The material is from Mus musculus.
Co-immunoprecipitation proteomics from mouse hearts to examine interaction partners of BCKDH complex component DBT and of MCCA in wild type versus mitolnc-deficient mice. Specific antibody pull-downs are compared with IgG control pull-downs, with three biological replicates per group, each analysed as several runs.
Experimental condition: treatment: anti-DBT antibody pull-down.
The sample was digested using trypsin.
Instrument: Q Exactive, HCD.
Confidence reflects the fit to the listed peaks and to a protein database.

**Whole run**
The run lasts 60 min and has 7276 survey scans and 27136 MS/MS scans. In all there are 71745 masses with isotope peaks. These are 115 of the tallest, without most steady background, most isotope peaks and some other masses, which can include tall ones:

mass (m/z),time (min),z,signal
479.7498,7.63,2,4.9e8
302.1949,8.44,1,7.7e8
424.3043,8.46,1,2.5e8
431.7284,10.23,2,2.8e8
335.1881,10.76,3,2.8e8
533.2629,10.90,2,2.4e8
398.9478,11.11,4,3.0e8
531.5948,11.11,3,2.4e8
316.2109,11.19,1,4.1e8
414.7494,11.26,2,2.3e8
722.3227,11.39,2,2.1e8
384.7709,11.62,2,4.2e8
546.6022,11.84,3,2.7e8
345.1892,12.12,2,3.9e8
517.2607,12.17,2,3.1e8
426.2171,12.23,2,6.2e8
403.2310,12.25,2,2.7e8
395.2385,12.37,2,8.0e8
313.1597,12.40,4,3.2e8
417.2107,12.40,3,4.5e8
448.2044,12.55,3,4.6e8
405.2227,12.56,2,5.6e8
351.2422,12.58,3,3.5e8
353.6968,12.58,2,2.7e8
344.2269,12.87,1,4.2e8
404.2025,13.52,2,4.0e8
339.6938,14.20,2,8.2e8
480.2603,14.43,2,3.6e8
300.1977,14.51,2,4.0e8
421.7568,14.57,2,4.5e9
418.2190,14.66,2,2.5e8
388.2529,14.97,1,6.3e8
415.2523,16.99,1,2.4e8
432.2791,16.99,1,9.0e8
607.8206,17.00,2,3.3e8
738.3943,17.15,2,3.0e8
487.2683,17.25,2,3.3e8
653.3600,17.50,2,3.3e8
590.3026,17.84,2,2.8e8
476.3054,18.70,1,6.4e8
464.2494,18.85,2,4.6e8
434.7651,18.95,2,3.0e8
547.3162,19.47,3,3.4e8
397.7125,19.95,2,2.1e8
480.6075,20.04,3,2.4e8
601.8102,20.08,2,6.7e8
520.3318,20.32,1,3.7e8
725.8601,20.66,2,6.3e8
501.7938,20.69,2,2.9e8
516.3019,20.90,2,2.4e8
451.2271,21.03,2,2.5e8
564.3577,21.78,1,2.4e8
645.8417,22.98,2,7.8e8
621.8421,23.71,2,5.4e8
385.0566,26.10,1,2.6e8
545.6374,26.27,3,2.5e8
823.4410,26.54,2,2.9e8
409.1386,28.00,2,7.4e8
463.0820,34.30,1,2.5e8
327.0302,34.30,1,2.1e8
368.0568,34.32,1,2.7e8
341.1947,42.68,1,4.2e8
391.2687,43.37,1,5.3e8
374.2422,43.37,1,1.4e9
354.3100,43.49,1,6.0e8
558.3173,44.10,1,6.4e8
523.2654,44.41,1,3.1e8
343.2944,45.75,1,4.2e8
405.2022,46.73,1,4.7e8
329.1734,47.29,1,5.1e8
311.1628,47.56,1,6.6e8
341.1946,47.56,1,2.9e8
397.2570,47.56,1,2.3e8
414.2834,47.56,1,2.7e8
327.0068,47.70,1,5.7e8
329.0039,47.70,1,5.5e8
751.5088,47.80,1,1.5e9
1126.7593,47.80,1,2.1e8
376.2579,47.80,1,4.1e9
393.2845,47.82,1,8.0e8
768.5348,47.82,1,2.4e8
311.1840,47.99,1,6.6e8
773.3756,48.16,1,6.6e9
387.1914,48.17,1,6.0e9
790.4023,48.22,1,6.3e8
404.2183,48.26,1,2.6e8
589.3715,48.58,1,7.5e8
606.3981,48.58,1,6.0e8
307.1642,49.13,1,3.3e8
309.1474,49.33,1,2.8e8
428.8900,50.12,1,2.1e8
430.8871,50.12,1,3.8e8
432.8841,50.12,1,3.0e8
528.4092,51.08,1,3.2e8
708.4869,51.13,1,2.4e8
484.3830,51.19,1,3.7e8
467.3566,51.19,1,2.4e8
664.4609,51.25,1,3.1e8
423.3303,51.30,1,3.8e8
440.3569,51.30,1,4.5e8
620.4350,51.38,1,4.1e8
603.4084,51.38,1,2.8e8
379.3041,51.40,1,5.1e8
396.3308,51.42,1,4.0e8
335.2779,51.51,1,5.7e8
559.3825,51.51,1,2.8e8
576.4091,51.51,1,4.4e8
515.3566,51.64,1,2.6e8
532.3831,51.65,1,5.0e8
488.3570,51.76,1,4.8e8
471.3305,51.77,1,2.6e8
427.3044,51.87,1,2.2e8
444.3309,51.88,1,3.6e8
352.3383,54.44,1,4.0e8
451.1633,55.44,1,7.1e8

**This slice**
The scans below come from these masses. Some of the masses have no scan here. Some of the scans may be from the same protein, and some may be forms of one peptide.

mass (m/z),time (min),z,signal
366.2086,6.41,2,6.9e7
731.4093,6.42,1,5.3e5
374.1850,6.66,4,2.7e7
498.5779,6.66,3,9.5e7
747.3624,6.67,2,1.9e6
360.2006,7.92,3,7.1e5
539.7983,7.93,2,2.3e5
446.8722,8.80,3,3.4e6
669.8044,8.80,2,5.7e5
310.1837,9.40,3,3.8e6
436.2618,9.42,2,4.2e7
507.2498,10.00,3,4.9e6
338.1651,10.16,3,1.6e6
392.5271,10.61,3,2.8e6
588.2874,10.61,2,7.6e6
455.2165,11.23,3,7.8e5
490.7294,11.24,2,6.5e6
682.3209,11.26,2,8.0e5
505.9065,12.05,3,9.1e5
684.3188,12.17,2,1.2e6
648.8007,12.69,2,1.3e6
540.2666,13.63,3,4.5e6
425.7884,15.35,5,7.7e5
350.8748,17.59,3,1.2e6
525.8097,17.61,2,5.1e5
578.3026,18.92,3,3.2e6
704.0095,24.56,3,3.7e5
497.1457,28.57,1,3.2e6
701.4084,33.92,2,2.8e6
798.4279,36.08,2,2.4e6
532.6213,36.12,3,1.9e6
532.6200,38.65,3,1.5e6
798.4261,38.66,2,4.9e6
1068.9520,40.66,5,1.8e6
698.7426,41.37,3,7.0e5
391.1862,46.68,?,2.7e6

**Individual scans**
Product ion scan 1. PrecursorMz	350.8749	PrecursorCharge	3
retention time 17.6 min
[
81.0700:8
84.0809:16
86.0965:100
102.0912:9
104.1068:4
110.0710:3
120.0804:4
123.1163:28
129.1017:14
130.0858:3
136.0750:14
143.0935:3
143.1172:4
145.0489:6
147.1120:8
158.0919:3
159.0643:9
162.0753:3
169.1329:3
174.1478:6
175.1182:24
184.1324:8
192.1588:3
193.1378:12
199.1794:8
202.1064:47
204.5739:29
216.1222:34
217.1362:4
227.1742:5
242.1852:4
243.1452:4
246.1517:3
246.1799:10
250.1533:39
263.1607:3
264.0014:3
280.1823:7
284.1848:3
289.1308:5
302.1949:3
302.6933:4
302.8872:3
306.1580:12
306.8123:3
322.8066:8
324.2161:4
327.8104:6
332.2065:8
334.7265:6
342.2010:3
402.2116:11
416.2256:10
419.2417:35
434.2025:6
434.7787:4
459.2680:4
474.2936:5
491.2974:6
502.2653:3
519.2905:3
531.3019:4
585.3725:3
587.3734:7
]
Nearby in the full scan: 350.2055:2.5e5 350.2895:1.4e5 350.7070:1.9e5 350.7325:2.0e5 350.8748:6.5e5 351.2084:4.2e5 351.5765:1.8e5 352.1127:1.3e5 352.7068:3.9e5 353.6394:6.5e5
Fragment ions: y1 = 175.1182, y2 = 306.1580, y3 = 419.2417, b2 = 242.1852, b4 = 519.2905, y1-NH3 = 158.0919, y2-NH3 = 289.1308, y3-NH3 = 402.2116, b4-NH3 = 502.2653, a4 = 491.2974, imm(K-NH3) = 84.0809, imm(L/I) = 86.0965, imm(Y) = 136.0750
Putative peptide: IKNYILMR
Reliability: 99%

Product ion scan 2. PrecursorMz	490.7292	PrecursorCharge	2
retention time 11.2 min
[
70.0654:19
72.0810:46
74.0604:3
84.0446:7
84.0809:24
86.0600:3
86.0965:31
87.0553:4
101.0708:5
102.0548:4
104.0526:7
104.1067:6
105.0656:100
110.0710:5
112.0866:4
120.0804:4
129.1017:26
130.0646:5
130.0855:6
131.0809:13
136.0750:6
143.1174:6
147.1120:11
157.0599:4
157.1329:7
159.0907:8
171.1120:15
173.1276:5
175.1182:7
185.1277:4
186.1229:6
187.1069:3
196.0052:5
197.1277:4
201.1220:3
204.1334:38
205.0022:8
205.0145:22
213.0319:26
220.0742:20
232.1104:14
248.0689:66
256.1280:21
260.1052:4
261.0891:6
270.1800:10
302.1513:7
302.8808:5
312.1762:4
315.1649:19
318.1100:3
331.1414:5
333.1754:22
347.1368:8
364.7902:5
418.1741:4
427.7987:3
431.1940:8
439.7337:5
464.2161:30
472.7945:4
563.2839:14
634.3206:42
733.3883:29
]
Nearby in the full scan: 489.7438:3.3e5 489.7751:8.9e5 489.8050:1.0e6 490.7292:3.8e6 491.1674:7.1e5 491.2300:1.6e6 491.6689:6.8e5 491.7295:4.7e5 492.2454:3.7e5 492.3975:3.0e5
Fragment ions: y1 = 147.1120, y2 = 204.1334, y3 = 333.1754, y4 = 464.2161, y5 = 563.2839, y6 = 634.3206, y7 = 733.3883, b2 = 248.0689, b3 = 347.1368, b4 = 418.1741, y1-H2O = 129.1017, y1-NH3 = 130.0855, y2-H2O = 186.1229, y2-NH3 = 187.1069, y3-H2O = 315.1649, a2 = 220.0742, VA-CO internal = 143.1174, VA internal = 171.1120, C[Carbamidomethyl]V-CO internal = 232.1104, C[Carbamidomethyl]V internal = 260.1052, ME internal = 261.0891, VAV internal = 270.1800, AVM internal = 302.1513, MEG internal = 318.1100, C[Carbamidomethyl]VA internal = 331.1414, AVME internal = 431.1940, imm(V) = 72.0810, imm(E-H2O) = 84.0446, imm(K-NH3) = 84.0809, imm(E) = 102.0548, imm(M) = 104.0526
Putative peptide: SC[Carbamidomethyl]VAVMEGK
Reliability: 99%

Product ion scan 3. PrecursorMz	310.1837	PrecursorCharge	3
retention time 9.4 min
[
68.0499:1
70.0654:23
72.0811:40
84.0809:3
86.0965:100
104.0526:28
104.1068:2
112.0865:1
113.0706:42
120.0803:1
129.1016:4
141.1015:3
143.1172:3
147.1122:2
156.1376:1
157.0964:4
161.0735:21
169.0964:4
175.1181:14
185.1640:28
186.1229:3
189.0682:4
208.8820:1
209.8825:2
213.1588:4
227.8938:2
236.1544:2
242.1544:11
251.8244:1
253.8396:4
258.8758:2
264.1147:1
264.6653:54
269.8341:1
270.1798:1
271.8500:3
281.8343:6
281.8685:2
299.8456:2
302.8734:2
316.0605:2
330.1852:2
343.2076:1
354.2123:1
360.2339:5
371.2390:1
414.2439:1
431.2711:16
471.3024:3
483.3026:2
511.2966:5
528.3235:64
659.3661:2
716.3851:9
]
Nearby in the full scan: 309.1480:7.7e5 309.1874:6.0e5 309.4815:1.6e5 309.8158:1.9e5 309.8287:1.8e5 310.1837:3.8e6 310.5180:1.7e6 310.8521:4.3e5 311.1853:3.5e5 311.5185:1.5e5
Fragment ions: y1 = 175.1181, y2 = 360.2339, y3 = 431.2711, y4 = 528.3235, y4^2+ = 264.6653, y5 = 659.3661, y5^2+ = 330.1852, y6 = 716.3851, b2 = 213.1588, b3 = 270.1798, y2-NH3 = 343.2076, y3-NH3 = 414.2439, y4-NH3 = 511.2966, a2 = 185.1640, VG-CO internal = 129.1016, PA-CO internal = 141.1015, VG internal = 157.0964, GM-CO internal = 161.0735, PA internal = 169.0964, GM internal = 189.0682, PAK[Carbamidomethyl] internal = 354.2123, imm(P) = 70.0654, imm(V) = 72.0811, imm(L/I) = 86.0965, imm(M) = 104.0526, imm(R-NH3) = 112.0865
Putative peptide: LVGMPAK[Carbamidomethyl]R
Reliability: 75%

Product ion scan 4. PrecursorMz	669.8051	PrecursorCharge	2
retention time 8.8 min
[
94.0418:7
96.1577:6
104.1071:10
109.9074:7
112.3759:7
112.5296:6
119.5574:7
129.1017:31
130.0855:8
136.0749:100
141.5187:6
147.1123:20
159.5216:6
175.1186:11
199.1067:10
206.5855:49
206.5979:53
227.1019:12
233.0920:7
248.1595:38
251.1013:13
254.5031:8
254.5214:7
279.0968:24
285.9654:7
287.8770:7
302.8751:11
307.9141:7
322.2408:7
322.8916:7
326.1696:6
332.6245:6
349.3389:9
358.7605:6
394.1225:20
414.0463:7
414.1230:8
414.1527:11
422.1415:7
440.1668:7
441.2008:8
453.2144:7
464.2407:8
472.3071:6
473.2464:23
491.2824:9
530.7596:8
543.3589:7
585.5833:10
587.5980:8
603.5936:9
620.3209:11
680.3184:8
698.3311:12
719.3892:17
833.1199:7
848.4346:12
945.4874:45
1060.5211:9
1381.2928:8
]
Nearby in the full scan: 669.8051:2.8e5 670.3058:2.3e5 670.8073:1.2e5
Fragment ions: y1 = 147.1123, y2 = 248.1595, y4 = 491.2824, y5 = 620.3209, y6 = 719.3892, y7 = 848.4346, y8 = 945.4874, y8^2+ = 473.2464, y9 = 1060.5211, y9^2+ = 530.7596, b2 = 279.0968, b3 = 394.1225, y1-H2O = 129.1017, y1-NH3 = 130.0855, y8-H2O^2+ = 464.2407, a2 = 251.1013, PE-CO internal = 199.1067, PE internal = 227.1019, PEV internal = 326.1696, PEVQ[Deamidated]KD internal = 698.3311, imm(Y) = 136.0749
Putative peptide: YDDPEVQ[Deamidated]KDTK
Reliability: 99%

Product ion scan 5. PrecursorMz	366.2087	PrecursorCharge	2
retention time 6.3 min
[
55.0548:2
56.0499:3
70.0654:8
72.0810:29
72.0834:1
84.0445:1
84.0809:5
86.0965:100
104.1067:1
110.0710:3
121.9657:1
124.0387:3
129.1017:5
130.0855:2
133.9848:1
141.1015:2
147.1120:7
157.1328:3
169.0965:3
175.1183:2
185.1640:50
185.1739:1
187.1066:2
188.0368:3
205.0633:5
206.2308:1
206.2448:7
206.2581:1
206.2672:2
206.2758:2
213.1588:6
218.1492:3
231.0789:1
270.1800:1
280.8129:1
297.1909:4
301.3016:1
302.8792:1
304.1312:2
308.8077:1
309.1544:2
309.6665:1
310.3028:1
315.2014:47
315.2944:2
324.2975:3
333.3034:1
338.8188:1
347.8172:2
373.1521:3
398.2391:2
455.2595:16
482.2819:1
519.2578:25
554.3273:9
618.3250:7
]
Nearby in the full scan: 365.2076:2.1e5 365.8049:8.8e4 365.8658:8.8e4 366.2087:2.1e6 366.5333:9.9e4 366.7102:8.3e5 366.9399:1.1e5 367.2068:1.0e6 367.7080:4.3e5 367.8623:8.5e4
Fragment ions: y1 = 147.1120, y2 = 218.1492, y3 = 315.2014, y5 = 519.2578, y6 = 618.3250, y6^2+ = 309.6665, b2 = 213.1588, b3 = 270.1800, y1-H2O = 129.1017, y1-NH3 = 130.0855, y3-H2O = 297.1909, y4-CH4SO = 398.2391, y5-CH4SO = 455.2595, y6-CH4SO = 554.3273, a2 = 185.1640, PA-CO internal = 141.1015, PA internal = 169.0965, GM[Oxidation] internal = 205.0633, VGM[Oxidation] internal = 304.1312, GM[Oxidation]PA internal = 373.1521, imm(P) = 70.0654, imm(V) = 72.0810, imm(K-NH3) = 84.0809, imm(L/I) = 86.0965
Putative peptide: LVGM[Oxidation]PAK
Reliability: 99%

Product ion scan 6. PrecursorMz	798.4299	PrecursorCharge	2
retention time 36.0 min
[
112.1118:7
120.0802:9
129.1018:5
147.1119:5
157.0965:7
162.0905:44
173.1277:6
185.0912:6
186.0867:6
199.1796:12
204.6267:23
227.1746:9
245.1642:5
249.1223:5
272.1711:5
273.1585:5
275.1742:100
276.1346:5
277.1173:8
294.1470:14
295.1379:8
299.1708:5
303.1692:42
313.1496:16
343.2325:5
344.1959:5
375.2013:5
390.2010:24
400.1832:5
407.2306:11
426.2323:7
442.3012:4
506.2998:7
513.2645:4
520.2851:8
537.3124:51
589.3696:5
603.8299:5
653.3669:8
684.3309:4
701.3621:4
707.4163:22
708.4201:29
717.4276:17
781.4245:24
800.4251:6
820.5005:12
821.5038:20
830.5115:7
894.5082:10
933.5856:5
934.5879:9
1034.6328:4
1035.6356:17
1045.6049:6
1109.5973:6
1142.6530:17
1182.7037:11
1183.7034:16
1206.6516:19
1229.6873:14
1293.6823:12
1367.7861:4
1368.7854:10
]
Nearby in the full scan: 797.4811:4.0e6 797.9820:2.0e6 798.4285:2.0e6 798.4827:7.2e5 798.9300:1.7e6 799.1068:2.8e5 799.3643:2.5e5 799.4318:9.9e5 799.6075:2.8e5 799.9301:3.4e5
Fragment ions: y1 = 147.1119, y2 = 294.1470, y3 = 407.2306, y4 = 506.2998, y5 = 653.3669, y7 = 781.4245, y8 = 894.5082, y10 = 1109.5973, y11 = 1206.6516, y11^2+ = 603.8299, y12 = 1293.6823, b2 = 303.1692, b3 = 390.2010, y1-H2O = 129.1018, y2-H2O = 276.1346, y2-NH3 = 277.1173, y3-CH4SO = 343.2325, y4-CH4SO = 442.3012, y5-CH4SO = 589.3696, y7-CH4SO = 717.4276, y8-CH4SO = 830.5115, y10-CH4SO = 1045.6049, y11-CH4SO = 1142.6530, y12-CH4SO = 1229.6873, b6-H2O = 684.3309, a1 = 112.1118, a2 = 275.1742, PSQ-H2O internal = 295.1379, QIG internal = 299.1708, PSQ internal = 313.1496, GAFV internal = 375.2013, SPSQ internal = 400.1832, PSQI internal = 426.2323, imm(F) = 120.0802
Putative peptide: [Delta:H(2)C(2)]-LYSPSQIGAFVLM[Oxidation]K
Reliability: 85%

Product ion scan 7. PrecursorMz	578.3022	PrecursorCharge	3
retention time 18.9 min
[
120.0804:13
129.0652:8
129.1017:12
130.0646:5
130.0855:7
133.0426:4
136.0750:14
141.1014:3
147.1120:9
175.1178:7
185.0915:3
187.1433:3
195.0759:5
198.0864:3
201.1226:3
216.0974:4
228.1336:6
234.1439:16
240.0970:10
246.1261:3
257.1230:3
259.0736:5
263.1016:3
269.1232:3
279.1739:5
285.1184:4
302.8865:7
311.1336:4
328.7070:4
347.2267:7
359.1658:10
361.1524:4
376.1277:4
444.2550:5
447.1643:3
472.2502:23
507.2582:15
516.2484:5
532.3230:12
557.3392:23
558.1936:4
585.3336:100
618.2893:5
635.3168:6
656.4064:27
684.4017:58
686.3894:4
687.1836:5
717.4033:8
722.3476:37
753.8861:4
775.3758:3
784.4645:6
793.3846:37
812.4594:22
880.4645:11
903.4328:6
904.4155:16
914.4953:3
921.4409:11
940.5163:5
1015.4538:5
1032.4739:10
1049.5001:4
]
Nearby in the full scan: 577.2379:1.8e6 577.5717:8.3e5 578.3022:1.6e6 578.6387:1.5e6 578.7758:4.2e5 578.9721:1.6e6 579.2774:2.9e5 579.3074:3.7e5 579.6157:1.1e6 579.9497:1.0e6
Fragment ions: y1 = 147.1120, y2 = 234.1439, y3 = 347.2267, y4 = 507.2582, y5 = 635.3168, y6 = 722.3476, y7 = 793.3846, y8 = 921.4409, y9 = 1049.5001, b3 = 359.1658, b4 = 472.2502, b5 = 585.3336, b6 = 684.4017, b7 = 812.4594, b8 = 940.5163, y1-H2O = 129.1017, y1-NH3 = 130.0855, y5-NH3 = 618.2893, y7-H2O = 775.3758, y8-H2O = 903.4328, y8-NH3 = 904.4155, y9-NH3 = 1032.4739, y9-H2O^2+ = 516.2484, a4 = 444.2550, a5 = 557.3392, a6 = 656.4064, a7 = 784.4645, SQ-H2O internal = 198.0864, LS internal = 201.1226, SQ internal = 216.0974, VQ internal = 228.1336, QQ internal = 257.1230, C[Carbamidomethyl]LS internal = 361.1524, SQC[Carbamidomethyl] internal = 376.1277, ASQC[Carbamidomethyl] internal = 447.1643, imm(C(cam)) = 133.0426
Putative peptide: SRDLLVQQASQC[Carbamidomethyl]LSK
Reliability: 99%

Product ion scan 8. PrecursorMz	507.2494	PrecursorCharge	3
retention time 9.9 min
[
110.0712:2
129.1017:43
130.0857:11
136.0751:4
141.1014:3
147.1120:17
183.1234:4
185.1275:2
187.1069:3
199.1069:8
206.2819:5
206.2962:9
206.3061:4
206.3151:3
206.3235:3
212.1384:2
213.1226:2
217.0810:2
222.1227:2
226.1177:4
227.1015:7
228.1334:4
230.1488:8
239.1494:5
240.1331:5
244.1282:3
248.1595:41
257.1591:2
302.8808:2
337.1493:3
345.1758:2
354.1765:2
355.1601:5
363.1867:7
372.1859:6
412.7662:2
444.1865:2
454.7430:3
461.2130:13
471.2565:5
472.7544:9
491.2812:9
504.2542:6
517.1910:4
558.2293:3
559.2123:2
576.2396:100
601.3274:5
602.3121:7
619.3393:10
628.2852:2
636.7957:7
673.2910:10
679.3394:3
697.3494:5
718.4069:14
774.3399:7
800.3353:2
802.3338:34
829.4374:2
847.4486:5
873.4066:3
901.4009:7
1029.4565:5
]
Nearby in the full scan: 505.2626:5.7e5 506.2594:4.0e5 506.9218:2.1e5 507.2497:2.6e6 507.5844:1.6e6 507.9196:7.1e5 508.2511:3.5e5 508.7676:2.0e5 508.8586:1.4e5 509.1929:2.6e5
Relative to scan 4, this peptide measures about 181.13 Da heavier. Recurring here: that scan's y1, y2 and y4.
Fragment ions: y1 = 147.1120, y2 = 248.1595, y3 = 363.1867, y4 = 491.2812, y5 = 619.3393, y6 = 718.4069, y7 = 847.4486, y8^2+ = 472.7544, b1 = 183.1234, b3 = 461.2130, b4 = 576.2396, b5 = 673.2910, b5^2+ = 337.1493, b6 = 802.3338, b7 = 901.4009, b8 = 1029.4565, b10^2+ = 636.7957, y1-H2O = 129.1017, y1-NH3 = 130.0857, y2-H2O = 230.1488, y3-H2O = 345.1758, y5-H2O = 601.3274, y5-NH3 = 602.3121, y7-H2O = 829.4374, b3-NH3 = 444.1865, b4-H2O = 558.2293, b4-NH3 = 559.2123, b10-NH3^2+ = 628.2852, a6 = 774.3399, a7 = 873.4066, PE-CO internal = 199.1069, DT internal = 217.0810, PE internal = 227.1015, VQ internal = 228.1334, KD internal = 244.1282, QK internal = 257.1591, QKD internal = 372.1859, VQKD internal = 471.2565, PEVQKD internal = 697.3494, imm(Y) = 136.0751
Putative peptide: [Delta:H(2)C(2)]-RYDDPEVQKDTK
Reliability: 85%

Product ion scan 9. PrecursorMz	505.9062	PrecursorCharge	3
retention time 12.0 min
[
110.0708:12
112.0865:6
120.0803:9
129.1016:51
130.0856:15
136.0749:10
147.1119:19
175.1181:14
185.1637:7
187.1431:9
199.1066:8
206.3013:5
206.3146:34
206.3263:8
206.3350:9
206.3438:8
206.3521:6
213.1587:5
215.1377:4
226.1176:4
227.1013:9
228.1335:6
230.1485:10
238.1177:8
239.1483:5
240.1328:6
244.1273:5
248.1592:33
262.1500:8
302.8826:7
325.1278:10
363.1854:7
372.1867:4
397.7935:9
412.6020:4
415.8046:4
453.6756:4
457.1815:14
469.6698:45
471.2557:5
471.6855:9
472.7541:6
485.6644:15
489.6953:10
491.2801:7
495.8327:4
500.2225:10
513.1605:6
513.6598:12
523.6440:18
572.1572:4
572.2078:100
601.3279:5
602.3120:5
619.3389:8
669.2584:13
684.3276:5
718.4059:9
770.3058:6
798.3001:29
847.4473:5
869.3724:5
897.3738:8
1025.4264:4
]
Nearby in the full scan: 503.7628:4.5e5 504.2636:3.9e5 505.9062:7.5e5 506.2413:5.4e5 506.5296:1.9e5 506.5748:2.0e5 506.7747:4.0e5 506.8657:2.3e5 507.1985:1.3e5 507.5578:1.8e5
Compared with scan 8, the neutral mass is about 4.03 Da lighter. Shared peaks include that scan's y1, y2, y3, y4, y5, y6, y7 and y8^2+. Moved by the same mass: scan 8's b3 to 457.1815, b4 to 572.2078, b5 to 669.2584, b6 to 798.3001, b7 to 897.3738.
Fragment ions: y1 = 147.1119, y2 = 248.1592, y3 = 363.1854, y4 = 491.2801, y5 = 619.3389, y6 = 718.4059, y7 = 847.4473, y8^2+ = 472.7541, b3 = 457.1815, b4 = 572.2078, b5 = 669.2584, b6 = 798.3001, b7 = 897.3738, b8 = 1025.4264, y1-H2O = 129.1016, y1-NH3 = 130.0856, y2-H2O = 230.1485, y5-H2O = 601.3279, y5-NH3 = 602.3120, a6 = 770.3058, a7 = 869.3724, PE-CO internal = 199.1066, PE internal = 227.1013, VQ internal = 228.1335, KD internal = 244.1273, QKD internal = 372.1867, VQKD internal = 471.2557, YD[Cation:Na]DP internal = 513.1605, imm(R-NH3) = 112.0865, imm(Y) = 136.0749
Putative peptide: RYDDPEVQKDTK + a sodium ion in place of a proton (+21.982 Da) (site open)
Reliability: 90%

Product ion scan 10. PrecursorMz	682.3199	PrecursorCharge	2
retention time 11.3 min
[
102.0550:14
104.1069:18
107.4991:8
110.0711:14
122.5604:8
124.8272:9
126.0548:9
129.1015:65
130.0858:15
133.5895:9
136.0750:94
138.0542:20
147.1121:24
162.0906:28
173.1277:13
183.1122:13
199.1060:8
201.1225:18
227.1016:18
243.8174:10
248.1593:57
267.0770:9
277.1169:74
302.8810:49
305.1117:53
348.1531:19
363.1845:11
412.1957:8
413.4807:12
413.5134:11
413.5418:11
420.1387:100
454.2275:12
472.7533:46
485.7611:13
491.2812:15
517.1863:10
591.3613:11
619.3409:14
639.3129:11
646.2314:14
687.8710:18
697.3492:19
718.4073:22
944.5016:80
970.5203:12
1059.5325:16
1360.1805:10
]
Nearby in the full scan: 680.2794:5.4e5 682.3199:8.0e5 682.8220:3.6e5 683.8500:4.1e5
Against scan 8, this peptide measures about 156.10 Da lighter. Recurring here: that scan's y1, y2, y3, y4, y5, y6 and y8^2+. Shifted by that mass: scan 8's b3 to 305.1117 (b2 here), b4 to 420.1387 (b3 here), b5 to 517.1863 (b4 here), b6 to 646.2314 (b5 here).
Fragment ions: y1 = 147.1121, y2 = 248.1593, y3 = 363.1845, y4 = 491.2812, y5 = 619.3409, y6 = 718.4073, y8 = 944.5016, y8^2+ = 472.7533, y9 = 1059.5325, b2 = 305.1117, b3 = 420.1387, b4 = 517.1863, b5 = 646.2314, y1-H2O = 129.1015, y1-NH3 = 130.0858, a1 = 162.0906, a2 = 277.1169, PE-CO internal = 199.1060, PE internal = 227.1016, PEVQ internal = 454.2275, PEVQKD internal = 697.3492, imm(E) = 102.0550, imm(Y) = 136.0750
Putative peptide: [Delta:H(2)C(2)]-YDDPEVQKDTK
Reliability: 90%

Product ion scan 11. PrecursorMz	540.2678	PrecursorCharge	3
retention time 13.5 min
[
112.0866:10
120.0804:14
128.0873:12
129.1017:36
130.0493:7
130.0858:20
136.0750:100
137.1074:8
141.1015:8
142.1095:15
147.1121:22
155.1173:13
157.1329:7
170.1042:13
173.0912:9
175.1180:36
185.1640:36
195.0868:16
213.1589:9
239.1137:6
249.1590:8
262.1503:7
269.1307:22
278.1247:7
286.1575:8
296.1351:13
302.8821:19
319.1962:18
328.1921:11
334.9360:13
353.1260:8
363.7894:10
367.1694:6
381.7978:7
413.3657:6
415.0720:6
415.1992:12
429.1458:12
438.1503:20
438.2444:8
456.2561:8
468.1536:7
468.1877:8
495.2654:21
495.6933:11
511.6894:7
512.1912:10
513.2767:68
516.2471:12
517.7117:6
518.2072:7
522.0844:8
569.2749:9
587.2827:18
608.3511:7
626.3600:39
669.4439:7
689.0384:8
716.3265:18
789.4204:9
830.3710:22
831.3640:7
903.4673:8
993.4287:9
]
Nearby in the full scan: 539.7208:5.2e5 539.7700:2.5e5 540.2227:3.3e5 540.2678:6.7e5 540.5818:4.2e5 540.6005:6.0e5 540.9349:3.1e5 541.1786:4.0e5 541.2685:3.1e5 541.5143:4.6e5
Fragment ions: y1 = 147.1121, y3 = 319.1962, y4 = 456.2561, y5 = 513.2767, y6 = 626.3600, y7 = 789.4204, y8 = 903.4673, b2 = 286.1575, b3 = 415.1992, b4 = 516.2471, b5 = 587.2827, b6 = 716.3265, b7 = 830.3710, b8 = 993.4287, y1-H2O = 129.1017, y1-NH3 = 130.0858, y4-H2O = 438.2444, y5-H2O = 495.2654, y6-H2O = 608.3511, b2-NH3 = 269.1307, b5-H2O = 569.2749, TA internal = 173.0912, GH internal = 195.0868, HT internal = 239.1137, GHT-H2O internal = 278.1247, GHT internal = 296.1351, GHTA internal = 367.1694, imm(Y) = 136.0750
Putative peptide: [Delta:H(2)C(2)]-MKETAENYLGHTAK
Reliability: 85%

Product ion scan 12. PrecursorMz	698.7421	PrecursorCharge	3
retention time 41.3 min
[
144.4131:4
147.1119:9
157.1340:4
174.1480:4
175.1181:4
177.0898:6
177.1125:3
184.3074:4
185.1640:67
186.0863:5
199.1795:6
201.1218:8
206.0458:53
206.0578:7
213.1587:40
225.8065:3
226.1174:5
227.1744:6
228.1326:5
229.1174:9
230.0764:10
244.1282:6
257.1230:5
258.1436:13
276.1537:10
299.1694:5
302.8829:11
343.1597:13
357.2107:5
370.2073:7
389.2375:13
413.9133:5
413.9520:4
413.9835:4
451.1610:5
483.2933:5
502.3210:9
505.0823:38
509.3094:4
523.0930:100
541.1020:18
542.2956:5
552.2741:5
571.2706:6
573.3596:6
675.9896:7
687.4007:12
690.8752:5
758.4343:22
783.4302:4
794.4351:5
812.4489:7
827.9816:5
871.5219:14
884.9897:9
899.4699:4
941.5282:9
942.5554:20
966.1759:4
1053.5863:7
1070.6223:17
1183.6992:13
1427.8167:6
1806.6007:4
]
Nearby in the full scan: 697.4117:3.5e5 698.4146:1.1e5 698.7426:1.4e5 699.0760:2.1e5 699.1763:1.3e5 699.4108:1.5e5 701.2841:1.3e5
Fragment ions: y1 = 147.1119, y2 = 276.1537, y3 = 389.2375, y4 = 502.3210, y5 = 573.3596, y6 = 687.4007, y7 = 758.4343, y8 = 871.5219, y9 = 942.5554, y10 = 1070.6223, y11 = 1183.6992, y16^2+ = 884.9897, y17^2+ = 941.5282, b2 = 213.1587, y2-H2O = 258.1436, y10-NH3 = 1053.5863, a2 = 185.1640, ANA internal = 257.1230, LAN internal = 299.1694, LDN internal = 343.1597, LDK internal = 357.2107, ALAN internal = 370.2073
Putative peptide: VLLDNLDKLQALANALLEK
Reliability: 99%

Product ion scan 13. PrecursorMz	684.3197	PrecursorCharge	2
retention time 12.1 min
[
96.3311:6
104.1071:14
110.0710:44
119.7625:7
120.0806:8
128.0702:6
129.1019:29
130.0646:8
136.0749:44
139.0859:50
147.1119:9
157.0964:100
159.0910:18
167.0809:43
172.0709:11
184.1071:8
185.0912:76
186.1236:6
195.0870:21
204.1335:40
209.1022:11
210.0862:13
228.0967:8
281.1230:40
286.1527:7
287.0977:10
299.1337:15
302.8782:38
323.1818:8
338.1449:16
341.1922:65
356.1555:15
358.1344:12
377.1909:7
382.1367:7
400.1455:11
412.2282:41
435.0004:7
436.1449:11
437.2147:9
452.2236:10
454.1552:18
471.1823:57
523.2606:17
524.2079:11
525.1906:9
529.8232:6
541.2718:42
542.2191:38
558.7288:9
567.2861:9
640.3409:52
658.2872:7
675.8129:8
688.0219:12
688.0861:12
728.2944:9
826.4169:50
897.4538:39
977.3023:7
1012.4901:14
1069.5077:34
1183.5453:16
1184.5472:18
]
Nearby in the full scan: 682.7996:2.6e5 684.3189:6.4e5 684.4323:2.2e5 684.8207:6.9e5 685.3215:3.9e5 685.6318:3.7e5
Fragment ions: y1 = 147.1119, y2 = 204.1335, y3 = 341.1922, y4 = 412.2282, y5 = 541.2718, y6 = 640.3409, y7 = 826.4169, y8 = 897.4538, y9 = 1012.4901, y10 = 1069.5077, y11 = 1183.5453, b2 = 185.0912, b3 = 299.1337, b4 = 356.1555, b5 = 471.1823, b6 = 542.2191, b7 = 728.2944, y1-H2O = 129.1019, y2-H2O = 186.1236, y3-H2O = 323.1818, y5-H2O = 523.2606, b2-H2O = 167.0809, b3-H2O = 281.1230, b4-H2O = 338.1449, b5-NH3 = 454.1552, b6-H2O = 524.2079, b6-NH3 = 525.1906, a2 = 157.0964, NG internal = 172.0709, HG internal = 195.0870, AH internal = 209.1022, WV internal = 286.1527, NGD internal = 287.0977, NGDA internal = 358.1344, VEAH internal = 437.2147, imm(H) = 110.0710, imm(W) = 159.0910, y11 iso1 = 1184.5472
Putative peptide: [Delta:H(2)C(2)]-ASNGDAWVEAHGK
Reliability: 85%

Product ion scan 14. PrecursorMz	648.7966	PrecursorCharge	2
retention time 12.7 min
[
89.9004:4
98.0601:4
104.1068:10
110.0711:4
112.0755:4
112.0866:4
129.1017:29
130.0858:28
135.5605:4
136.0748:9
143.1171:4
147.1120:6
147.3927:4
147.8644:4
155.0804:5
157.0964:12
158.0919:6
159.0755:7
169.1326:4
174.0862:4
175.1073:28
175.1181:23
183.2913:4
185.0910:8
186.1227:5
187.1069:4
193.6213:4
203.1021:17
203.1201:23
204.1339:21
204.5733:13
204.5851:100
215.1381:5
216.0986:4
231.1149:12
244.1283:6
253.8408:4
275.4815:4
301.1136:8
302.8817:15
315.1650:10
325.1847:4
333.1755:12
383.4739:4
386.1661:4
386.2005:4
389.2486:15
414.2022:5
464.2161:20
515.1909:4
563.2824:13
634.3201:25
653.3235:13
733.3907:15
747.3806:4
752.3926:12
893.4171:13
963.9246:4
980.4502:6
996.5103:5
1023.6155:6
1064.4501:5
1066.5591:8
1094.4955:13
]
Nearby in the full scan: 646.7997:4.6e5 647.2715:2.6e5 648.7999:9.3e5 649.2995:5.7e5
Against scan 2, this peptide measures about 316.13 Da heavier. Shared peaks include scan 2's y1, y2, y3, y4, y5, y6 and y7.
Fragment ions: y1 = 147.1120, y2 = 204.1339, y3 = 333.1755, y4 = 464.2161, y5 = 563.2824, y6 = 634.3201, y7 = 733.3907, y8 = 893.4171, y9 = 980.4502, y10 = 1094.4955, b2 = 203.1021, y1-H2O = 129.1017, y1-NH3 = 130.0858, y2-H2O = 186.1227, y2-NH3 = 187.1069, y3-H2O = 315.1650, b2-H2O = 185.0910, b4-H2O = 386.1661, a2 = 175.1073
Putative peptide: TTNSC[Carbamidomethyl]VAVMEGK
Reliability: 99%

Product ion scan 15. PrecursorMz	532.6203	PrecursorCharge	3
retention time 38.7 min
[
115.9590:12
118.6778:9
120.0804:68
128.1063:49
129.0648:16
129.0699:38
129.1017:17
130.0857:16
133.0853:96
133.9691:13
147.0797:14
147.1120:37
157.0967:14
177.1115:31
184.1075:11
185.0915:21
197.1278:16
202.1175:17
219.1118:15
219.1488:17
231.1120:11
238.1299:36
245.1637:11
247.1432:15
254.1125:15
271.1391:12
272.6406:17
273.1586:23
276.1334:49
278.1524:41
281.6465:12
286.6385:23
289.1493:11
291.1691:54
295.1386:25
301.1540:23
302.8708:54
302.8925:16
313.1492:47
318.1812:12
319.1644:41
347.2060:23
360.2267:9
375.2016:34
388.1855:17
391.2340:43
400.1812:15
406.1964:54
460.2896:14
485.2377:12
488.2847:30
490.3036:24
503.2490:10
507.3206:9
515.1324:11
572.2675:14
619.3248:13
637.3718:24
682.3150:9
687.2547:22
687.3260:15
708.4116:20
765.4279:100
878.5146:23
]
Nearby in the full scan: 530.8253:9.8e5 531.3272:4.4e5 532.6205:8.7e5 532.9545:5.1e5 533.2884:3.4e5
Fragment ions: y1 = 147.1120, y2 = 278.1524, y3 = 391.2340, y4 = 490.3036, y5 = 637.3718, y6 = 708.4116, y7 = 765.4279, y8 = 878.5146, b2 = 319.1644, b3 = 406.1964, b4 = 503.2490, y1-H2O = 129.1017, y1-NH3 = 130.0857, b2-H2O = 301.1540, b3-H2O = 388.1855, b4-H2O = 485.2377, b5-H2O = 572.2675, a1 = 128.1063, a2 = 291.1691, GA internal = 129.0648, SP-CO internal = 157.0967, SP internal = 185.0915, AF internal = 219.1118, FV-CO internal = 219.1488, FV internal = 247.1432, GAF internal = 276.1334, PSQ-H2O internal = 295.1386, PSQ internal = 313.1492, AFV internal = 318.1812, FVL internal = 360.2267, GAFV internal = 375.2016, SPSQ internal = 400.1812, imm(F) = 120.0804
Putative peptide: [Acetyl]-LYSPSQIGAFVLMK
Reliability: 85%

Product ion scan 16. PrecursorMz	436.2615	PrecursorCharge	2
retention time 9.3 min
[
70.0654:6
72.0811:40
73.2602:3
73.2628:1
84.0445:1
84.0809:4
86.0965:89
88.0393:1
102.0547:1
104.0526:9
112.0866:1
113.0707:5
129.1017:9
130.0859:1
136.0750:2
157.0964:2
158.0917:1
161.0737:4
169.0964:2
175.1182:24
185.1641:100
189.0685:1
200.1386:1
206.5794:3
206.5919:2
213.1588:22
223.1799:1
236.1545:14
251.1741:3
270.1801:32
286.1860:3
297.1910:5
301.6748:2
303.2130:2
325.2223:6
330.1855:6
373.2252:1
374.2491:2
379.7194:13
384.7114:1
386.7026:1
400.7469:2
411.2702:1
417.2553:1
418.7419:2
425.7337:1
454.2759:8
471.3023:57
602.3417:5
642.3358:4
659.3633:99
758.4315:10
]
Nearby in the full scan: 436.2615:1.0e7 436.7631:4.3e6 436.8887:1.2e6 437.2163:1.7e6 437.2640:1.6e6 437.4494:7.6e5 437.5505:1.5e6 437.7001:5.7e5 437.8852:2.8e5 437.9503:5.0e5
Relative to scan 5, this peptide measures about 140.11 Da heavier. Shared peaks include scan 5's b2 and b3. Shifted by that mass, divided by the ion's charge: scan 5's y5 to 659.3633 (y6 here), y6 to 758.4315 (y7 here), y6^2+ to 379.7194 (y7^2+ here).
Fragment ions: y1 = 175.1182, y2 = 303.2130, y3 = 374.2491, y4 = 471.3023, y4^2+ = 236.1545, y5 = 602.3417, y5^2+ = 301.6748, y6 = 659.3633, y6^2+ = 330.1855, y7 = 758.4315, y7^2+ = 379.7194, b2 = 213.1588, b3 = 270.1801, y1-NH3 = 158.0917, y2-NH3 = 286.1860, y4-NH3 = 454.2759, y6-NH3 = 642.3358, a2 = 185.1641, VG-CO internal = 129.1017, VG internal = 157.0964, GM-CO internal = 161.0737, PA internal = 169.0964, GM internal = 189.0685, AK internal = 200.1386, PAK internal = 297.1910, imm(P) = 70.0654, imm(V) = 72.0811, imm(K-NH3) = 84.0809, imm(L/I) = 86.0965, imm(M) = 104.0526, imm(R-NH3) = 112.0866
Putative peptide: LVGMPAKR
Reliability: 99%

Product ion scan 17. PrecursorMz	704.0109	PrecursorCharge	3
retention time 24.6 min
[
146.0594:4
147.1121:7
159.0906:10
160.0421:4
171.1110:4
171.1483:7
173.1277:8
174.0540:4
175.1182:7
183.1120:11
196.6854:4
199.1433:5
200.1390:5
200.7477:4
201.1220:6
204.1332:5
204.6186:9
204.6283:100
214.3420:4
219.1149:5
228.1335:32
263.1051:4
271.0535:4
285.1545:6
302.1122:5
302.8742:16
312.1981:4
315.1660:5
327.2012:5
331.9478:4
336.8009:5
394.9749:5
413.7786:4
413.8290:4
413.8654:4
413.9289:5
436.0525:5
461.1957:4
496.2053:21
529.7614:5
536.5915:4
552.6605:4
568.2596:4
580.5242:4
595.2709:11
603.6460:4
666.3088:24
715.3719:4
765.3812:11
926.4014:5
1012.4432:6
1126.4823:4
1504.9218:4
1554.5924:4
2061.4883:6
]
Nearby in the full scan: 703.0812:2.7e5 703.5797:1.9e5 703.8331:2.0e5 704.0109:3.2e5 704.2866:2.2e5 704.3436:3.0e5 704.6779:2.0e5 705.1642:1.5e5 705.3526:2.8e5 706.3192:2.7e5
Fragment ions: y1 = 147.1121, y2 = 204.1332, y4 = 496.2053, y5 = 595.2709, y6 = 666.3088, y7 = 765.3812, y9 = 1012.4432, y10 = 1126.4823, b3 = 228.1335, b4 = 327.2012, y3-H2O = 315.1660, a3 = 200.1390
Putative peptide: GAVVGIDLGTTNSC[Carbamidomethyl]VAVM[Dioxidation]EGK
Reliability: 90%

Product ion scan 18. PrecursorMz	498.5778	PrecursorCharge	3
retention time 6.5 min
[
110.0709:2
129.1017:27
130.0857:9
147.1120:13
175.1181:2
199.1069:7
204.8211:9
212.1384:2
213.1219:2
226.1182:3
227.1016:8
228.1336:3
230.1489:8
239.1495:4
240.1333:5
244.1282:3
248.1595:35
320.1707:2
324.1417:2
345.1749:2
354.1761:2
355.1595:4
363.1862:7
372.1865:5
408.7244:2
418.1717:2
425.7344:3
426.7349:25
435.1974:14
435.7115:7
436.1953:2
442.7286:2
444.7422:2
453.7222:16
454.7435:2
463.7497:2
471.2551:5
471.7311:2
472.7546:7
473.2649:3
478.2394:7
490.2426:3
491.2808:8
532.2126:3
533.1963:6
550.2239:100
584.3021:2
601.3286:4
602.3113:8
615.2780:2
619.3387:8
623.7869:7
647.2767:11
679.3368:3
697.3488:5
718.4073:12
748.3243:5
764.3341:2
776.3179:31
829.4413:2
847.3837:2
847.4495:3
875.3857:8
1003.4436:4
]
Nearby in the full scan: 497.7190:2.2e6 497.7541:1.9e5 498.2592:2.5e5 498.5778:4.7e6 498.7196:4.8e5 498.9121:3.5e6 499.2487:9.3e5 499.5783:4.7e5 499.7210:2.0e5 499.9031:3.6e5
Against scan 9, the neutral mass is about 21.99 Da lighter. The peaks in common include that scan's y1, y2, y3, y4, y5, y6, y7 and y8^2+. Moved by the same mass: that scan's b3 to 435.1974, b4 to 550.2239, b5 to 647.2767, b6 to 776.3179, b7 to 875.3857.
Fragment ions: y1 = 147.1120, y2 = 248.1595, y3 = 363.1862, y4 = 491.2808, y5 = 619.3387, y6 = 718.4073, y7 = 847.4495, y8^2+ = 472.7546, b2 = 320.1707, b3 = 435.1974, b4 = 550.2239, b5 = 647.2767, b5^2+ = 324.1417, b6 = 776.3179, b7 = 875.3857, b8 = 1003.4436, b10^2+ = 623.7869, y1-H2O = 129.1017, y1-NH3 = 130.0857, y2-H2O = 230.1489, y3-H2O = 345.1749, y5-H2O = 601.3286, y5-NH3 = 602.3113, y7-H2O = 829.4413, y8-H2O^2+ = 463.7497, b3-NH3 = 418.1717, b4-H2O = 532.2126, b4-NH3 = 533.1963, b10-NH3^2+ = 615.2780, a6 = 748.3243, PE-CO internal = 199.1069, PE internal = 227.1016, VQ internal = 228.1336, KD internal = 244.1282, QKD internal = 372.1865, VQKD internal = 471.2551, PEVQKD internal = 697.3488
Putative peptide: RYDDPEVQKDTK
Reliability: 99%

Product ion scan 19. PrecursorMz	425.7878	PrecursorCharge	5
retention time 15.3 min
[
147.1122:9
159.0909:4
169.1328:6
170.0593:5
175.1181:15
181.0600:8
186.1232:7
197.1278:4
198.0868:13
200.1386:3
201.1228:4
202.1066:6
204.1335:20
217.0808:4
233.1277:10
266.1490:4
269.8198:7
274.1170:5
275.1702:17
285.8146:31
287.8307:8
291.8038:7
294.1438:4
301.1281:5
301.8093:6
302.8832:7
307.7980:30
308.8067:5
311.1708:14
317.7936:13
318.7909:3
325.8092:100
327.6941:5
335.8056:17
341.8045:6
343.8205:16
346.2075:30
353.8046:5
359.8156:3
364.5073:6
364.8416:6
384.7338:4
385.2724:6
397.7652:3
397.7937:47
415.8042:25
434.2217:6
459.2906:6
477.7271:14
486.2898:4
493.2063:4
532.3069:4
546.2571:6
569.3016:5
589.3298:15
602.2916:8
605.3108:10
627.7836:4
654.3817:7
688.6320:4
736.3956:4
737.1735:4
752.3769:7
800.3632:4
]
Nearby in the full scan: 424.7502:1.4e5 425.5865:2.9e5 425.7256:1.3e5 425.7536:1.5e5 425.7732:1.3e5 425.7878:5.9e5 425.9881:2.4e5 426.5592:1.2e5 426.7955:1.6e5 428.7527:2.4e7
Fragment ions: y1 = 175.1181, y7^2+ = 477.7271, y8^2+ = 546.2571, y8^3+ = 364.5073, y9^2+ = 627.7836, y6-NH3 = 800.3632, a2 = 274.1170, imm(W) = 159.0909, y8^3+ iso1 = 364.8416
Putative peptide: DWQNYYYHHQQDRDR at M+1
Reliability: 70%

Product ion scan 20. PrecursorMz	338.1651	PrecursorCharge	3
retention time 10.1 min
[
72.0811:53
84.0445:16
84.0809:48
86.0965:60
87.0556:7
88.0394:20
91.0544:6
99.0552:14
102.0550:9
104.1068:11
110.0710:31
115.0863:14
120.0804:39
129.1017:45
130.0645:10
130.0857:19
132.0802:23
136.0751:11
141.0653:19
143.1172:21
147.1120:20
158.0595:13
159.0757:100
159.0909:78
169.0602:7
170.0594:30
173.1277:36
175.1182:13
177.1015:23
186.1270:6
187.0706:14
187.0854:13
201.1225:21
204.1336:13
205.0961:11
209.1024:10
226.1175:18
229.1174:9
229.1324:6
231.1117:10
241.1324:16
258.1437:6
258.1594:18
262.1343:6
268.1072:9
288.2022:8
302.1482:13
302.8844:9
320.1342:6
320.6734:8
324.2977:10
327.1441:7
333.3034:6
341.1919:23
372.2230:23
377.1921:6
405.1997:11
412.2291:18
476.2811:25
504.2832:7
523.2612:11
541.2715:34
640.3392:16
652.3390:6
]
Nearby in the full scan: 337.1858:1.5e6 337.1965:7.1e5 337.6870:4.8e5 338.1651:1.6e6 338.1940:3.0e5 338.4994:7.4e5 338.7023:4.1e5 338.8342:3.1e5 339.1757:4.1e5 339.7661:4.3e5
Against scan 13, the neutral mass is about 355.15 Da lighter. Recurring here: that scan's y1, y2, y3, y4, y5 and y6. Moved by the same mass: that scan's b6 to 187.0706 (b2 here).
Fragment ions: y1 = 147.1120, y2 = 204.1336, y3 = 341.1919, y4 = 412.2291, y5 = 541.2715, y6 = 640.3392, y6^2+ = 320.6734, b2 = 187.0706, y1-H2O = 129.1017, y1-NH3 = 130.0857, y5-H2O = 523.2612, y5-H2O^2+ = 262.1343, y7-NH3^2+ = 405.1997, b2-H2O = 169.0602, a1 = 88.0394, a2 = 159.0757, imm(V) = 72.0811, imm(E-H2O) = 84.0445, imm(K-NH3) = 84.0809, imm(E) = 102.0550, imm(H) = 110.0710, imm(W) = 159.0909
Putative peptide: DAWVEAHGK
Reliability: 99%

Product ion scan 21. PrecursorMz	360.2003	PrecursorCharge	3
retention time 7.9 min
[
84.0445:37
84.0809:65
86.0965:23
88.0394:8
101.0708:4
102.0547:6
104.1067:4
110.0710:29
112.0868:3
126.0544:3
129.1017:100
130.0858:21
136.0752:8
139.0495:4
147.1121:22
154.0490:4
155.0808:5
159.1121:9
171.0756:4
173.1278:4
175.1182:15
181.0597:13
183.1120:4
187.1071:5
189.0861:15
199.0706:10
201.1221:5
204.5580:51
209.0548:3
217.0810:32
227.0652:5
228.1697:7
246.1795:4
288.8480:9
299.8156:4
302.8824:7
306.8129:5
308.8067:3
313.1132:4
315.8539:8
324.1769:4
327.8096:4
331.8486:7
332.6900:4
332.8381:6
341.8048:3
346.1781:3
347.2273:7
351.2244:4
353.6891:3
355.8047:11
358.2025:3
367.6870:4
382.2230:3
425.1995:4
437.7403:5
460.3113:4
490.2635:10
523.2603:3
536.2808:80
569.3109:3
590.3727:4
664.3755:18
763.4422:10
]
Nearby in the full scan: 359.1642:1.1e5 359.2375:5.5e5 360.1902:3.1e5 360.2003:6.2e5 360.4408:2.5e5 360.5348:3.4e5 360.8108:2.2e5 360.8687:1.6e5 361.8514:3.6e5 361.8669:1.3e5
Fragment ions: y1 = 175.1182, y4 = 536.2808, y5 = 664.3755, y5^2+ = 332.6900, y6 = 763.4422, y6^2+ = 382.2230, y8^2+ = 490.2635, b2 = 187.1071, y5-NH3^2+ = 324.1769, y7-H2O^2+ = 437.7403, a2 = 159.1121, imm(E-H2O) = 84.0445, imm(K-NH3) = 84.0809, imm(E) = 102.0547, imm(R-NH3) = 112.0868, imm(Y) = 136.0752
Putative peptide: VSEVKPTYR
Reliability: 99%

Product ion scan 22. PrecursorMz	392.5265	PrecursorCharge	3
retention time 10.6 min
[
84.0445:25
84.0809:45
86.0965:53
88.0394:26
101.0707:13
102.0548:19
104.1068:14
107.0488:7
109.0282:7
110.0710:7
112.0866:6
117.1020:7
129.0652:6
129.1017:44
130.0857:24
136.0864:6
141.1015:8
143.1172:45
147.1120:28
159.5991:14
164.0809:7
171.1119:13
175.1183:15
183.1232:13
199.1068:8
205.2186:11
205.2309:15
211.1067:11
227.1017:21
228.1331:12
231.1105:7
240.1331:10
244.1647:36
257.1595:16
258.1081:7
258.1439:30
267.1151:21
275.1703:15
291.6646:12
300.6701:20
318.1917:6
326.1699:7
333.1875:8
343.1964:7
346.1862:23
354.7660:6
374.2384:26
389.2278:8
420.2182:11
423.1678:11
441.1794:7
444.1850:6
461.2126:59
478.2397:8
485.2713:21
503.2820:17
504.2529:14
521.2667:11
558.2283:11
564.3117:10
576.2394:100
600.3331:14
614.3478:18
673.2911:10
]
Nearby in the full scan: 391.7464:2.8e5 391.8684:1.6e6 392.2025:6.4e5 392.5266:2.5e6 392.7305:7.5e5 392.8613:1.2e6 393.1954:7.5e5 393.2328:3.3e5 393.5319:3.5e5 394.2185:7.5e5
Compared with scan 8, this peptide measures about 344.17 Da lighter. Shared peaks include that scan's b1, b3, b4, b5 and y1. Moved by the same mass, divided by the ion's charge: scan 8's y5 to 275.1703 (y2 here), y6 to 374.2384 (y3 here), y7 to 503.2820 (y4 here), y8^2+ to 300.6701 (y5^2+ here).
Fragment ions: y1 = 147.1120, y2 = 275.1703, y3 = 374.2384, y4 = 503.2820, y5 = 600.3331, y5^2+ = 300.6701, b1 = 183.1232, b2 = 346.1862, b3 = 461.2126, b3^2+ = 231.1105, b4 = 576.2394, b5 = 673.2911, y1-H2O = 129.1017, y1-NH3 = 130.0857, y2-H2O = 257.1595, y2-NH3 = 258.1439, y4-H2O = 485.2713, y5-H2O^2+ = 291.6646, b3-NH3 = 444.1850, b4-H2O = 558.2283, a2 = 318.1917, PEV internal = 326.1699, imm(E-H2O) = 84.0445, imm(K-NH3) = 84.0809, imm(D) = 88.0394, imm(Q) = 101.0707, imm(E) = 102.0548, imm(R-NH3) = 112.0866
Putative peptide: [Delta:H(2)C(2)]-RYDDPEVQK
Reliability: 85%

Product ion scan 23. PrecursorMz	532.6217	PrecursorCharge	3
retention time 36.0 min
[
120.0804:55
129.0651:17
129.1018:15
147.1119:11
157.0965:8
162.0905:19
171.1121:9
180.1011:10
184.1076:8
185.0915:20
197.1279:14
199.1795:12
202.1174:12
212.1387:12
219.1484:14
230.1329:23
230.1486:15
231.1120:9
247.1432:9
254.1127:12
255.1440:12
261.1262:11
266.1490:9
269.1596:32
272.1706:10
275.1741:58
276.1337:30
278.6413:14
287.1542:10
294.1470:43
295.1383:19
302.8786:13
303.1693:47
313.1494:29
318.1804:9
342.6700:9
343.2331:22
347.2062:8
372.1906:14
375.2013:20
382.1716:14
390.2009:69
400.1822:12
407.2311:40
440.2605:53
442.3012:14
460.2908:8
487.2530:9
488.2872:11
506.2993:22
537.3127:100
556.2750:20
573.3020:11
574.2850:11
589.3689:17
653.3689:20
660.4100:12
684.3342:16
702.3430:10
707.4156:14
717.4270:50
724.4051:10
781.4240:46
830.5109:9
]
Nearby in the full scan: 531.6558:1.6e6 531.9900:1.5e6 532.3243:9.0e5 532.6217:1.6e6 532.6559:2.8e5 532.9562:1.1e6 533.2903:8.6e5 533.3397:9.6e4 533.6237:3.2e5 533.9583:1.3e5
The same neutral mass as scan 6, in a different charge state and at about the same time. Recurring here: scan 6's b2, b3, y1, y2, y3, y4, y5 and y7.
Fragment ions: y1 = 147.1119, y2 = 294.1470, y3 = 407.2311, y4 = 506.2993, y5 = 653.3689, y6 = 724.4051, y7 = 781.4240, b2 = 303.1693, b3 = 390.2009, b4 = 487.2530, b5 = 574.2850, b6 = 702.3430, y1-H2O = 129.1018, y2-CH4SO = 230.1486, y3-CH4SO = 343.2331, y4-CH4SO = 442.3012, y4-H2O = 488.2872, y5-CH4SO = 589.3689, y6-CH4SO = 660.4100, y7-CH4SO = 717.4270, y8-CH4SO = 830.5109, b3-H2O = 372.1906, b5-H2O = 556.2750, b6-H2O = 684.3342, a2 = 275.1741, GAF internal = 276.1337, PSQ-H2O internal = 295.1383, PSQ internal = 313.1494, AFV internal = 318.1804, GAFV internal = 375.2013, SPSQ internal = 400.1822, imm(F) = 120.0804
Putative peptide: [Delta:H(2)C(2)]-LYSPSQIGAFVLM[Oxidation]K
Reliability: 90%

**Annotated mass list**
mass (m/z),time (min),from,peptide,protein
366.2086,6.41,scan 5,LVGM[Oxidation]PAK,Hspa9
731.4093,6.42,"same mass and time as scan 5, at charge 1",LVGM[Oxidation]PAK,Hspa9
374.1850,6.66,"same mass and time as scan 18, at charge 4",RYDDPEVQKDTK,Hspa9
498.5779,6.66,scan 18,RYDDPEVQKDTK,Hspa9
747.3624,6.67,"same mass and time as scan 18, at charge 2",RYDDPEVQKDTK,Hspa9
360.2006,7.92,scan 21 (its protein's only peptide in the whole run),VSEVKPTYR,Pura (rests on one peptide)
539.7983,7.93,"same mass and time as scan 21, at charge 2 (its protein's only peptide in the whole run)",VSEVKPTYR,Pura (rests on one peptide)
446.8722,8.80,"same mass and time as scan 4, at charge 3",YDDPEVQ[Deamidated]KDTK,Hspa9
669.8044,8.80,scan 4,YDDPEVQ[Deamidated]KDTK,Hspa9
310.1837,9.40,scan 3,LVGMPAK[Carbamidomethyl]R (uncertain),"Hspa9, if the peptide is right"
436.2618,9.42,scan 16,LVGMPAKR,Hspa9
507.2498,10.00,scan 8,[Delta:H(2)C(2)]-RYDDPEVQKDTK,Hspa9
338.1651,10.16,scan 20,DAWVEAHGK,Hspa9
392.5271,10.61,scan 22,[Delta:H(2)C(2)]-RYDDPEVQK,Hspa9
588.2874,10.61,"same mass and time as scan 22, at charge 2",[Delta:H(2)C(2)]-RYDDPEVQK,Hspa9
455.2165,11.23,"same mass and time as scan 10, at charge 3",[Delta:H(2)C(2)]-YDDPEVQKDTK,Hspa9
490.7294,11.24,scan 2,SC[Carbamidomethyl]VAVMEGK,Hspa9
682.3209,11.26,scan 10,[Delta:H(2)C(2)]-YDDPEVQKDTK,Hspa9
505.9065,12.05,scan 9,RYDDPEVQKDTK + a sodium ion in place of a proton (+21.982 Da) (site open),Hspa9
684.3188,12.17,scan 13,[Delta:H(2)C(2)]-ASNGDAWVEAHGK,Hspa9
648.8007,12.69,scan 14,TTNSC[Carbamidomethyl]VAVMEGK,Hspa9
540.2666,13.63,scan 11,[Delta:H(2)C(2)]-MKETAENYLGHTAK,Hspa9
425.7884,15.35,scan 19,DWQNYYYHHQQDRDR at M+1 (uncertain),"Hnrnpul2, if the peptide is right"
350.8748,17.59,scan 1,IKNYILMR,Matr3
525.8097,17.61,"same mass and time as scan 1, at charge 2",IKNYILMR,Matr3
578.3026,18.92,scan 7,SRDLLVQQASQC[Carbamidomethyl]LSK,Hnrnpul2
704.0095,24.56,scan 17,GAVVGIDLGTTNSC[Carbamidomethyl]VAVM[Dioxidation]EGK,Hspa9
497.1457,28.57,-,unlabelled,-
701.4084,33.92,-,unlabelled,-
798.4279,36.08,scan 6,[Delta:H(2)C(2)]-LYSPSQIGAFVLM[Oxidation]K,Hspa9
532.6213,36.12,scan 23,[Delta:H(2)C(2)]-LYSPSQIGAFVLM[Oxidation]K,Hspa9
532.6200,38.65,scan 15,[Acetyl]-LYSPSQIGAFVLMK,Hspa9
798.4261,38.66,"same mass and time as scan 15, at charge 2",[Acetyl]-LYSPSQIGAFVLMK,Hspa9
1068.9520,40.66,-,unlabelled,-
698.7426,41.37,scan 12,VLLDNLDKLQALANALLEK,Spg7
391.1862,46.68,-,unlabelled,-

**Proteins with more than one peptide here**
- Scans 2, 4, 5, 6, 8, 9, 10, 11, 13, 14, 15, 16, 17, 18, 20, 22 and 23: 12 peptides of Stress-70 protein, mitochondrial (Hspa9, P38647). These scans cover residues 53-73, 100-107, 127-138 and 147-187 of its 679 residues. Scan 3 may belong here too.